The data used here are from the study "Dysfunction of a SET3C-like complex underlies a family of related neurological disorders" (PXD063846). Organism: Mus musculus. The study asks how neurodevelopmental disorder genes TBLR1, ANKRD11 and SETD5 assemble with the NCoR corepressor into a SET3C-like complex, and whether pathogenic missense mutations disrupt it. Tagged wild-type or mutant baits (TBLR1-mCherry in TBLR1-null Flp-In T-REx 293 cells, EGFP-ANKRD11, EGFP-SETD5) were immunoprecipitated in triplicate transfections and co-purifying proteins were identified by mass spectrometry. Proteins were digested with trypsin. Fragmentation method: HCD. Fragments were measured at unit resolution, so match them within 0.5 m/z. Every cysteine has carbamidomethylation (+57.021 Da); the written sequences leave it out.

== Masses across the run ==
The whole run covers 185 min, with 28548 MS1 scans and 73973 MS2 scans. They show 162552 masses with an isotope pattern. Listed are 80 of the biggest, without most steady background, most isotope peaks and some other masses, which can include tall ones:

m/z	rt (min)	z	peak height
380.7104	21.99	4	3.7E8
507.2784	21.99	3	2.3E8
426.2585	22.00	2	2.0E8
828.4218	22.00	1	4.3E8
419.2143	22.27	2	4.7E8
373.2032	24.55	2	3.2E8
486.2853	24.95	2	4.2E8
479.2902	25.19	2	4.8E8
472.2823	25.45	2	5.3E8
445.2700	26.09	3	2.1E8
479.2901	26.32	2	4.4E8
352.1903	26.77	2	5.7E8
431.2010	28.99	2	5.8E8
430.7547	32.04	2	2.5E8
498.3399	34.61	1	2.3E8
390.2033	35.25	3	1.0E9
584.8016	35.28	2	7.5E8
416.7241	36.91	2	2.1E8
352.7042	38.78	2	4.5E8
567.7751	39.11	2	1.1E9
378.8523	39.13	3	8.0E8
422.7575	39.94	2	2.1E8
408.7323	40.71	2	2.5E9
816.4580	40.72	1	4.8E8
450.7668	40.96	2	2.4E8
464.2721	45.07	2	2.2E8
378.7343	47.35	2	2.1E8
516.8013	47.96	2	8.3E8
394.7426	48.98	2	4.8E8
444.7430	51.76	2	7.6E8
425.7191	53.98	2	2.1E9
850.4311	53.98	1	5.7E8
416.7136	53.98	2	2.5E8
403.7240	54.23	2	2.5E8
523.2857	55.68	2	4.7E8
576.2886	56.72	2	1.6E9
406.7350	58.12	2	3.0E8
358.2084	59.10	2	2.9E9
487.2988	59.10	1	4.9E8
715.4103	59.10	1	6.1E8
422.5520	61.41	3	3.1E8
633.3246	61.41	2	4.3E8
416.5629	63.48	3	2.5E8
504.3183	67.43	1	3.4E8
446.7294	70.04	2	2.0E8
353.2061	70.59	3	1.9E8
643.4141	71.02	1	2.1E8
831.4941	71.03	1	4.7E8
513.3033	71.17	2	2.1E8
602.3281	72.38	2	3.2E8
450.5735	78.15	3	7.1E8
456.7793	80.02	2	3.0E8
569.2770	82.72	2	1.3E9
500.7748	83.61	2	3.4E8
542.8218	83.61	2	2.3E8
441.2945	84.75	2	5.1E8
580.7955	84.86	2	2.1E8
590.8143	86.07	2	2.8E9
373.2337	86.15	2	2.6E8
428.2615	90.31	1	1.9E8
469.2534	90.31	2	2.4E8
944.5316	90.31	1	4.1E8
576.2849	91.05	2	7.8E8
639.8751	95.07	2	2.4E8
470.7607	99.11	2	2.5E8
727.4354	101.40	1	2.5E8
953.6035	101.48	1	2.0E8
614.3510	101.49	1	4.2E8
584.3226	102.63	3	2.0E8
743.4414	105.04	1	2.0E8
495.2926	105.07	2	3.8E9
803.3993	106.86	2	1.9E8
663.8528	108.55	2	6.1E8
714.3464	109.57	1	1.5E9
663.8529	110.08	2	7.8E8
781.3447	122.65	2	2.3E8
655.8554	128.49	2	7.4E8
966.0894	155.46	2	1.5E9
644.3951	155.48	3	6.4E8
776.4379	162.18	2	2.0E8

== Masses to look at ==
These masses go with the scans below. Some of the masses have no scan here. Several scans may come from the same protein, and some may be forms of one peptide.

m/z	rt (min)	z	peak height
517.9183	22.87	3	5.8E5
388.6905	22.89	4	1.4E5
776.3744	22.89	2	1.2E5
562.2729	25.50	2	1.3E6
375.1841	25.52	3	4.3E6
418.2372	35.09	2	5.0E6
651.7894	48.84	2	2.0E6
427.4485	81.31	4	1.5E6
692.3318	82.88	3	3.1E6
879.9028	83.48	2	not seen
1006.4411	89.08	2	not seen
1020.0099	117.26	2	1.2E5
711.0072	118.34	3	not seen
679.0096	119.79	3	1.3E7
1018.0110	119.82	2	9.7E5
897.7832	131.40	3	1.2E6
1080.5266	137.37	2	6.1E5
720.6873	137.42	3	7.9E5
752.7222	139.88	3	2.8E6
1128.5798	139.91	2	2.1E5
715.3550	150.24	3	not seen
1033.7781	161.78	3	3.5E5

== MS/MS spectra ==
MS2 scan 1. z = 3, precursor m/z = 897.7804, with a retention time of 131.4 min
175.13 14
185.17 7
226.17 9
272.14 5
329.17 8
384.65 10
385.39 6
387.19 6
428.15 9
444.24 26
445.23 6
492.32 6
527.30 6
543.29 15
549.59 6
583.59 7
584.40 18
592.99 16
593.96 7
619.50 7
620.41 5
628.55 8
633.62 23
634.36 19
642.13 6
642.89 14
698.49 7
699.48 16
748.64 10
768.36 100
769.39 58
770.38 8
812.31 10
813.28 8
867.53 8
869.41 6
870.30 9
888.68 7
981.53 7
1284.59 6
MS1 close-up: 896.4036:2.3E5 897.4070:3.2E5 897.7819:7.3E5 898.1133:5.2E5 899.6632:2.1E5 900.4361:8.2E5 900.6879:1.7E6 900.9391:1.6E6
Ranked matches: {"DRPQ[Deamidated]EADGIDSVIVVDNVPQVGPDR": 0.90}
Fragment matches: 175.13 y1 | 384.65 y7 2+ | 387.19 y3 | 444.24 y4 | 445.23 y4 isotope | 492.32 b9 2+ | 543.29 y5 | 549.59 b10 2+ | 584.40 b11-H2O 2+ | 642.89 b12 2+ | 698.49 b6 | 699.48 b13 2+ | 748.64 b14 2+ | 768.36 y7 | 769.39 y7 isotope | 867.53 y8 | 870.30 b8 | 981.53 y9 | 1284.59 b12

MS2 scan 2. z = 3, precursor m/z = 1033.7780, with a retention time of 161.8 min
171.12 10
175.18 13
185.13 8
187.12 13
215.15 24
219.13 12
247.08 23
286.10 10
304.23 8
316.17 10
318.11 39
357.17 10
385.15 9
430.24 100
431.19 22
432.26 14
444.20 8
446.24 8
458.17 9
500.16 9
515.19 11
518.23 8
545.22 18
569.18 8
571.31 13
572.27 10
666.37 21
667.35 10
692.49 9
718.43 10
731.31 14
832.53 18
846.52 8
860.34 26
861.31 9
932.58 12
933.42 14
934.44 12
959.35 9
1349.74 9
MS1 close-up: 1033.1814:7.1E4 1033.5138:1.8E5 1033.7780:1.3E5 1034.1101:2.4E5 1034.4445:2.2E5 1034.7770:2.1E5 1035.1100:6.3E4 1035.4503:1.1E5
Ranked matches: {"VDTSDCTVMNIAEHYMASDVEWDPTGR": 0.90}
Fragment matches: 175.18 y1 | 187.12 a2 | 215.15 b2 | 316.17 b3 | 385.15 b4-H2O | 430.24 y4 | 431.19 y4 isotope | 500.16 b5-H2O | 518.23 b5 | 545.22 y5 | 731.31 y6 | 832.53 y14 2+ | 860.34 y7 or b8-H2O | 932.58 y16 2+ | 959.35 y8

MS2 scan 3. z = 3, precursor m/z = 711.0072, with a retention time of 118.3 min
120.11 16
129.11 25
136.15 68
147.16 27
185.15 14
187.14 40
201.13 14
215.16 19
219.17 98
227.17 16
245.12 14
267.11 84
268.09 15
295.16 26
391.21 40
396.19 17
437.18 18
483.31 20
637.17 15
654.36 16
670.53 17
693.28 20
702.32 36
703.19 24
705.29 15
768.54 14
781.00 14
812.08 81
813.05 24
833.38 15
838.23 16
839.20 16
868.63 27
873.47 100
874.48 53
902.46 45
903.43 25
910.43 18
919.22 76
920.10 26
Ranked matches: {"YMTISDEW[Trp->Kynurenin]DIPEKQPFK": 0.85}
Fragment matches: 120.11 imm(F) | 129.11 y1-H2O | 136.15 imm(Y) | 147.16 y1 | 267.11 a2 | 295.16 b2 | 391.21 y3 | 396.19 b3 | 437.18 y7 2+ | 693.28 b6-H2O | 705.29 precursor-H2O 3+ | 768.54 y12 2+ | 812.08 y13 2+ | 868.63 y14 2+ | 873.47 y7 | 874.48 y7 isotope | 919.22 y15 2+

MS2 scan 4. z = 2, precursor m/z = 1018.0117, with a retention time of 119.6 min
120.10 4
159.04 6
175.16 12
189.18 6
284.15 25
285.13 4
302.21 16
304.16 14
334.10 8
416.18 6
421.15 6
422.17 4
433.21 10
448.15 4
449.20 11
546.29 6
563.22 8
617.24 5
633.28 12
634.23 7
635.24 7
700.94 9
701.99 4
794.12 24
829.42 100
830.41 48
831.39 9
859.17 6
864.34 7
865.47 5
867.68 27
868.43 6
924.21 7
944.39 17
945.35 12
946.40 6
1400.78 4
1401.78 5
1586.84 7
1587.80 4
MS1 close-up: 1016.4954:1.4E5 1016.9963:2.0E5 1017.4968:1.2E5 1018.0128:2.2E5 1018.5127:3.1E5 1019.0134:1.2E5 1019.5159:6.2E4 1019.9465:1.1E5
Ranked matches: {"TSIFWNDVKDPVSIEER": 0.99}
Fragment matches: 120.10 imm(F) | 159.04 imm(W) | 175.16 y1 | 189.18 b2 | 284.15 b3-H2O | 302.21 b3 | 304.16 y2 | 416.18 y3-NH3 | 421.15 a4 | 433.21 y3 | 449.20 b4 | 546.29 y4 | 617.24 b5-H2O | 633.28 y5 | 635.24 b5 | 700.94 y12 2+ | 794.12 y13 2+ | 829.42 y7 | 830.41 y7 isotope | 864.34 b7 | 867.68 y14 2+ | 924.21 y15 2+ | 944.39 y8 | 945.35 y8 isotope | 1400.78 y12 | 1586.84 y13 | 1587.80 y13 isotope

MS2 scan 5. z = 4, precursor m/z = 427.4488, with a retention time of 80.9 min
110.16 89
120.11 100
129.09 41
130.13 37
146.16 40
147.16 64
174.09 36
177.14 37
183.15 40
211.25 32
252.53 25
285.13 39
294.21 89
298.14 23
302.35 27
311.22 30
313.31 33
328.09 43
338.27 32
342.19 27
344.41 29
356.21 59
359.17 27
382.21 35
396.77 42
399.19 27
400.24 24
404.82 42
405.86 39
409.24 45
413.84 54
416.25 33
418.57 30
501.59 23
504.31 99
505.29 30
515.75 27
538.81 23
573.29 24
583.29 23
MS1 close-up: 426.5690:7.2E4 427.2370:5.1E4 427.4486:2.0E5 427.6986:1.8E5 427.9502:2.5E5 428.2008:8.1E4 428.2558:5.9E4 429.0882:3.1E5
Ranked matches: {"GFHCESSAHW[Trp->Kynurenin]PIFK": 0.85}
Fragment matches: 110.16 imm(H) | 120.11 imm(F) | 129.09 y1-H2O | 147.16 y1 | 177.14 a2 | 294.21 y2 | 342.19 b3 | 501.59 y12 3+ | 504.31 y4 | 505.29 y4 isotope | 538.81 y9 2+

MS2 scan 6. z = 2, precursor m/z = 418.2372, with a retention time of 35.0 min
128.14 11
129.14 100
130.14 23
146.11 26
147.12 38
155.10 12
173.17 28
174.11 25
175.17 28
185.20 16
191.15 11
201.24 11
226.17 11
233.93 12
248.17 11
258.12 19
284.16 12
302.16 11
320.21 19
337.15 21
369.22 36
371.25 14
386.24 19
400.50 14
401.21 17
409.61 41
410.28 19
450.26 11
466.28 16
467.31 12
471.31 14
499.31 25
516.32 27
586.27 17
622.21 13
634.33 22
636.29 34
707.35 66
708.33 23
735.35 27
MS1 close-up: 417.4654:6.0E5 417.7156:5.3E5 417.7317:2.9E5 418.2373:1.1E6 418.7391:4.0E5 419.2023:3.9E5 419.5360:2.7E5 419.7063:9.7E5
Ranked matches: {"KAGEIW[Trp->Kynurenin]K": 0.90}
Fragment matches: 129.14 y1-H2O | 147.12 y1 | 337.15 y2 | 386.24 b4 | 409.61 precursor-H2O 2+ | 450.26 y3 | 471.31 a5 | 499.31 b5 | 636.29 y5 | 707.35 y6 | 708.33 y6 isotope

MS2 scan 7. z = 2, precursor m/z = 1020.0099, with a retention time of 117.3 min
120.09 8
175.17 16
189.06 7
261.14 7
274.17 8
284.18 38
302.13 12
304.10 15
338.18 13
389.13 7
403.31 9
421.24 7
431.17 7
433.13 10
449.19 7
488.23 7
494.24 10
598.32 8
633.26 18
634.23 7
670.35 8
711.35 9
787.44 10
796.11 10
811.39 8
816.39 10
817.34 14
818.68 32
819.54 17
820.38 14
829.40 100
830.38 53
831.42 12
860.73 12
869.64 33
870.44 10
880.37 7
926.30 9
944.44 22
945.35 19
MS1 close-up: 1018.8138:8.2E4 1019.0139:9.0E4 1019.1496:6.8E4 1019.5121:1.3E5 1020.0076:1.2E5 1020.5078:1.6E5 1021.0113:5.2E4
Against scan 4, the neutral mass is about 4.00 Da heavier. The peaks in common include scan 4's b3, b4, y1, y2, y3, y5, y7 and y8. Moved by the same mass, divided by the ion's charge: scan 4's y13 2+ to 796.11, y14 2+ to 869.64.
Ranked matches: {"TSIFW[Trp->Kynurenin]NDVKDPVSIEER": 0.80}
Fragment matches: 120.09 imm(F) | 175.17 y1 | 189.06 b2 | 274.17 a3 | 284.18 b3-H2O | 302.13 b3 | 304.10 y2 | 421.24 a4 | 431.17 b4-H2O | 433.13 y3 | 449.19 b4 | 633.26 y5 | 634.23 y5 isotope | 796.11 y13 2+ | 811.39 y7-H2O | 829.40 y7 | 830.38 y7 isotope | 869.64 y14 2+ | 944.44 y8

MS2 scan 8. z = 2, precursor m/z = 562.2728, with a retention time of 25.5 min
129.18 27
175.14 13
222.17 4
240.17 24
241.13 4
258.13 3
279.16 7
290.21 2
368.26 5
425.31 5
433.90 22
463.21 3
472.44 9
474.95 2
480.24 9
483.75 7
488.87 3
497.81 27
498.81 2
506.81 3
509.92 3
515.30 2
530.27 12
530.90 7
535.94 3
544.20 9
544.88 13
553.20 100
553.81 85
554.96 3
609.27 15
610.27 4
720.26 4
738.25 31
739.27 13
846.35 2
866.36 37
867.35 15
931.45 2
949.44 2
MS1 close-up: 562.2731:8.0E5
Ranked matches: {"EKKEEW[Trp->Kynurenin]DR": 0.90}
Fragment matches: 175.14 y1 | 240.17 b2-H2O | 258.13 b2 | 290.21 y2 | 368.26 b3-H2O | 433.90 y6 2+ | 463.21 y3-NH3 | 480.24 y3 | 488.87 y7-H2O 2+ | 497.81 y7 2+ | 515.30 b4 | 553.20 precursor-H2O 2+ | 609.27 y4 | 610.27 y4 isotope | 720.26 y5-H2O | 738.25 y5 | 739.27 y5 isotope | 866.36 y6 | 867.35 y6 isotope | 931.45 b7-H2O | 949.44 b7

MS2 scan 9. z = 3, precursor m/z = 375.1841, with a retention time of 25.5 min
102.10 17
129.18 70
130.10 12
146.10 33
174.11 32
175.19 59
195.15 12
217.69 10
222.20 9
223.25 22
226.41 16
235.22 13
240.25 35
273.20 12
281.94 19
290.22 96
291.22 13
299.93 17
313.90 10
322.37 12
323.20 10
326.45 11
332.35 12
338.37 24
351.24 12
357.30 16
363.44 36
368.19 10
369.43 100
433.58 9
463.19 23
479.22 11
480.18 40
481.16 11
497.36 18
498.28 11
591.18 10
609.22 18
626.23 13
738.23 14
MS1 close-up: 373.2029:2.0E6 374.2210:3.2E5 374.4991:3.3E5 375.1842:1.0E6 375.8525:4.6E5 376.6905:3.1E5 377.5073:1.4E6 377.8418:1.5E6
Same neutral mass as scan 8, at another charge and at about the same time. Recurring here: scan 8's y1, y2, y3, y4, y5 and y6 2+.
Ranked matches: {"EKKEEW[Trp->Kynurenin]DR": 0.90}
Fragment matches: 102.10 a1 | 175.19 y1 | 290.22 y2 | 368.19 b3-H2O | 433.58 y6 2+ | 463.19 y3-NH3 | 480.18 y3 | 481.16 y3 isotope | 591.18 y4-H2O | 609.22 y4 | 626.23 b5-H2O | 738.23 y5

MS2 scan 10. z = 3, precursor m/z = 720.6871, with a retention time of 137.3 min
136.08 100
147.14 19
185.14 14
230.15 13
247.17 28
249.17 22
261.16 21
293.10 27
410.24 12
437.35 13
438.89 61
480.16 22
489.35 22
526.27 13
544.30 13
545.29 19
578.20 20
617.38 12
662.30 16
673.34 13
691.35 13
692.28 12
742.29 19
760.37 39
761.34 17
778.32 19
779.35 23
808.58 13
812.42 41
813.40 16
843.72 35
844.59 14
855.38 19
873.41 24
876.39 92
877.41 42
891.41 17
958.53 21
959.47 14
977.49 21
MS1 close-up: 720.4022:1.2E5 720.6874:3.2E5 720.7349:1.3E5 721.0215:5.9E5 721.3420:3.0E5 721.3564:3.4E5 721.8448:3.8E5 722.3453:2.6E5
Ranked matches: {"M[Oxidation]TLDTLSIYETPSM[Oxidation]GLLDK": 0.99}
Fragment matches: 136.08 imm(Y) | 147.14 y1 | 249.17 b2 | 438.89 y8 2+ | 480.16 y9-H2O 2+ | 489.35 y9 2+ | 545.29 y5 | 578.20 b5 | 673.34 b6-H2O | 691.35 b6 or b12 2+ | 760.37 b7-H2O | 778.32 b7 | 779.35 y7 | 808.58 b14 2+ | 873.41 b8-H2O | 876.39 y8 | 877.41 y8 isotope | 891.41 b8 | 977.49 y9

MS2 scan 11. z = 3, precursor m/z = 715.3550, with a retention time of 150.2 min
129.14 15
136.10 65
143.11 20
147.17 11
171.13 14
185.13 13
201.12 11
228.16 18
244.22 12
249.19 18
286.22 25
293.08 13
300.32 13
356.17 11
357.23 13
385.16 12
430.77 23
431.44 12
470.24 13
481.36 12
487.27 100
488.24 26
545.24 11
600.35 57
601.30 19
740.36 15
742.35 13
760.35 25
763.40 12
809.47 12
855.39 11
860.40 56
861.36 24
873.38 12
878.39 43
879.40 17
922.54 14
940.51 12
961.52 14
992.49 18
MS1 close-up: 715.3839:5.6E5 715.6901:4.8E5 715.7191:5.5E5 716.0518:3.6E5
Relative to scan 10, this peptide measures about 16.00 Da lighter. Recurring here: that scan's b2, y1 and y5. Moved by the same mass, divided by the ion's charge: that scan's y7 to 763.40, y8 to 860.40, y8 2+ to 430.77, y9 to 961.52, y9 2+ to 481.36.
Ranked matches: {"M[Oxidation]TLDTLSIYETPSMGLLDK": 0.90}
Fragment matches: 129.14 y1-H2O | 136.10 imm(Y) | 147.17 y1 | 249.19 b2 | 357.23 y3-H2O | 430.77 y8 2+ | 470.24 y4-H2O | 481.36 y9 2+ | 545.24 y5 | 760.35 b7-H2O | 763.40 y7 | 860.40 y8 | 861.36 y8 isotope | 873.38 b8-H2O | 961.52 y9

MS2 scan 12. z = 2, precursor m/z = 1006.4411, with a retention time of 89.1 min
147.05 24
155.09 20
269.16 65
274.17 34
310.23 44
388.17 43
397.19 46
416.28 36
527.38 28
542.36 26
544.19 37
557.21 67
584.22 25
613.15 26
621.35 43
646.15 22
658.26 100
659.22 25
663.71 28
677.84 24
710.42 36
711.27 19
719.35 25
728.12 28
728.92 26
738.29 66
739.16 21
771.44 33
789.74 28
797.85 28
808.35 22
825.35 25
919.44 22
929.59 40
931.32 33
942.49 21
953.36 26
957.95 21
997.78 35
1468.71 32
Ranked matches: {"PGNFQGHSGAQCITCSYK": 0.99}
Fragment matches: 147.05 y1 | 155.09 b2 | 269.16 b3 | 310.23 y2 | 388.17 a4 | 397.19 y3 | 416.28 b4 | 544.19 b5 | 557.21 y4 | 584.22 b6-NH3 | 621.35 b12 2+ | 658.26 y5 | 659.22 y5 isotope | 677.84 b13 2+ | 719.35 b14-H2O 2+ | 738.29 b7 | 739.16 b7 isotope | 771.44 y6 | 808.35 b8-NH3 | 825.35 b8 | 929.59 y16 2+ | 931.32 y7 | 953.36 b10 | 957.95 y17 2+ | 997.78 precursor-H2O 2+ | 1468.71 y13

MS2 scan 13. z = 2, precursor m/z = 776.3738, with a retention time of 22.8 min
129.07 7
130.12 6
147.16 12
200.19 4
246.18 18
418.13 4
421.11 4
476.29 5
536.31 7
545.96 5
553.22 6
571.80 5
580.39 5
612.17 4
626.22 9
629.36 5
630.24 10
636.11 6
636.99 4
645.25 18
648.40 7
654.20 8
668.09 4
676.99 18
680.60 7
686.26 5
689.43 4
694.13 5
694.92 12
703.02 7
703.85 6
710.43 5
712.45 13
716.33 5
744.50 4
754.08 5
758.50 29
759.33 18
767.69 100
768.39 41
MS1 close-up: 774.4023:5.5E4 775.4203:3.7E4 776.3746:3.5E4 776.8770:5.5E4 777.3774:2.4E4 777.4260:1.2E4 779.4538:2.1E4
Ranked matches: {"QATHDHEKETEVK": 0.99}
Fragment matches: 129.07 y1-H2O | 147.16 y1 | 200.19 b2 | 246.18 y2 | 421.11 b4-NH3 | 476.29 y4 | 536.31 b5-NH3 | 553.22 b5 | 626.22 y10 2+ | 676.99 y11 2+ | 712.45 y12 2+ | 716.33 y6-NH3 | 767.69 precursor-H2O 2+

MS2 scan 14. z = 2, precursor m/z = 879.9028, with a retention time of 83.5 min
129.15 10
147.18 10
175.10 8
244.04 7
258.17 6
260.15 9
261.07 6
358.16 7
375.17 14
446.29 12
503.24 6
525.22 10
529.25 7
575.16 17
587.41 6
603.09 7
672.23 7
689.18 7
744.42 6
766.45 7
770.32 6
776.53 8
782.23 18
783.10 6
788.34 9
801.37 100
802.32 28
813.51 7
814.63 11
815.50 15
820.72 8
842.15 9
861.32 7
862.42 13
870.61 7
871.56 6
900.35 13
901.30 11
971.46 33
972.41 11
Ranked matches: {"MQDAENVAVPEAAEER": 0.99}
Fragment matches: 175.10 y1 | 260.15 b2 | 358.16 b3-NH3 | 375.17 b3 | 446.29 b4 | 575.16 b5 | 672.23 b6-NH3 | 689.18 b6 | 770.32 b7-H2O | 788.34 b7 | 801.37 y7 | 802.32 y7 isotope | 814.63 y15 2+ | 900.35 y8 | 971.46 y9 | 972.41 y9 isotope

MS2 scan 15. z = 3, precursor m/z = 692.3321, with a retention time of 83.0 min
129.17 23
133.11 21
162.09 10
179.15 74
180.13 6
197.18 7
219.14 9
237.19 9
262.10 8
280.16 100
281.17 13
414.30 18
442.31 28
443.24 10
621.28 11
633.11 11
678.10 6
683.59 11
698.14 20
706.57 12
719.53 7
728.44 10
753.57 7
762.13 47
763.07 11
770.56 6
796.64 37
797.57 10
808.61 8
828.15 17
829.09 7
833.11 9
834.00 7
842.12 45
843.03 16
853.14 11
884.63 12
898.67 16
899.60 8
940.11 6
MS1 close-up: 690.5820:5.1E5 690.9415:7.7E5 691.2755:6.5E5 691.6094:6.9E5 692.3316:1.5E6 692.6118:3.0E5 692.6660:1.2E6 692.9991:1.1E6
Ranked matches: {"KITVPGNFQGHSGAQCITC": 0.90}
Fragment matches: 179.15 y1 | 262.10 y2-H2O | 280.16 y2 | 414.30 a4 | 442.31 b4 | 443.24 b4 isotope | 683.59 y12 2+ | 698.14 b14 2+ | 762.13 b15 2+ | 808.61 y15-H2O 2+ | 833.11 b16-H2O 2+ | 842.12 b16 2+ | 898.67 b17 2+ | 940.11 b18-H2O 2+

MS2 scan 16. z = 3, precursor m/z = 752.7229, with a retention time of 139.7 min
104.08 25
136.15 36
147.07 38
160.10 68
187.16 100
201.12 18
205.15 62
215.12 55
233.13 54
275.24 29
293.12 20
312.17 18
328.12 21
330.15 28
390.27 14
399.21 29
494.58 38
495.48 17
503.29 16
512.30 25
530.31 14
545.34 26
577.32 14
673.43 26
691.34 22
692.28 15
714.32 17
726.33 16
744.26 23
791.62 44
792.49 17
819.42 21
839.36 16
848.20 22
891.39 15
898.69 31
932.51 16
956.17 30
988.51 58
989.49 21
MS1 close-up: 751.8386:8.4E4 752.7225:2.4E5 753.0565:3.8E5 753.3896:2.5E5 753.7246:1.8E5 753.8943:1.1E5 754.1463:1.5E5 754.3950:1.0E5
Ranked matches: {"MTLDTLSIYETPSMGLLDKK": 0.99}
Fragment matches: 104.08 imm(M) | 136.15 imm(Y) | 147.07 y1 | 205.15 a2 | 215.12 b2-H2O | 233.13 b2 | 275.24 y2 | 328.12 b3-H2O | 390.27 y3 | 503.29 y4 | 545.34 y10 2+ | 673.43 y6 | 691.34 y12 2+ | 791.62 y14 2+ | 848.20 y15 2+ | 891.39 y8 | 898.69 y16 2+ | 956.17 y17 2+ | 988.51 y9 | 989.49 y9 isotope

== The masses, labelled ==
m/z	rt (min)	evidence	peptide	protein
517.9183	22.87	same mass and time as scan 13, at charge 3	QATHDHEKETEVK	-
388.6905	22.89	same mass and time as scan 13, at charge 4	QATHDHEKETEVK	-
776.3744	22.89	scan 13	QATHDHEKETEVK	-
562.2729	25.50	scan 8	EKKEEW[Trp->Kynurenin]DR	Ssrp1
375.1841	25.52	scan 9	EKKEEW[Trp->Kynurenin]DR	Ssrp1
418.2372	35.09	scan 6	KAGEIW[Trp->Kynurenin]K	Ssrp1
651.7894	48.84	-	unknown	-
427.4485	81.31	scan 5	GFHCESSAHW[Trp->Kynurenin]PIFK	Eif3b
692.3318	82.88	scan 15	KITVPGNFQGHSGAQCITC	Ssrp1
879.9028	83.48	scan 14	MQDAENVAVPEAAEER	Eif3b
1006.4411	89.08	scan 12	PGNFQGHSGAQCITCSYK	Ssrp1
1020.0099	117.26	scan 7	TSIFW[Trp->Kynurenin]NDVKDPVSIEER (uncertain)	Eif3b, if the peptide is right
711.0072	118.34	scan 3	YMTISDEW[Trp->Kynurenin]DIPEKQPFK	Eif3b
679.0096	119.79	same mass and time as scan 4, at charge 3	TSIFWNDVKDPVSIEER	Eif3b
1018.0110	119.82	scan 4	TSIFWNDVKDPVSIEER	Eif3b
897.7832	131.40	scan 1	DRPQ[Deamidated]EADGIDSVIVVDNVPQVGPDR	Eif3b
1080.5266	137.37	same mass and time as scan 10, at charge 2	M[Oxidation]TLDTLSIYETPSM[Oxidation]GLLDK	Eif3b
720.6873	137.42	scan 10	M[Oxidation]TLDTLSIYETPSM[Oxidation]GLLDK	Eif3b
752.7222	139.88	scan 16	MTLDTLSIYETPSMGLLDKK	Eif3b
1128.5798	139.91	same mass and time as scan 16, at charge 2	MTLDTLSIYETPSMGLLDKK	Eif3b
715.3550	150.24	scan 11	M[Oxidation]TLDTLSIYETPSMGLLDK	Eif3b
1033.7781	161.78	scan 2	VDTSDCTVMNIAEHYMASDVEWDPTGR	Eif3b

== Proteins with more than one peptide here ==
- Scans 1, 2, 3, 4, 5, 10, 11, 14 and 16: 8 peptides of Eukaryotic translation initiation factor 3 subunit B (Eif3b, Q8JZQ9). These scans cover residues 1-16, 164-188, 261-277, 305-321, 406-419, 430-449 and 627-653 of its 803 residues. Scan 7 may belong here too.
- Scans 6, 8, 9, 12 and 15: 4 peptides of FACT complex subunit SSRP1 (Ssrp1, Q08943). These scans cover residues 325-346, 580-586 and 591-598 of its 708 residues.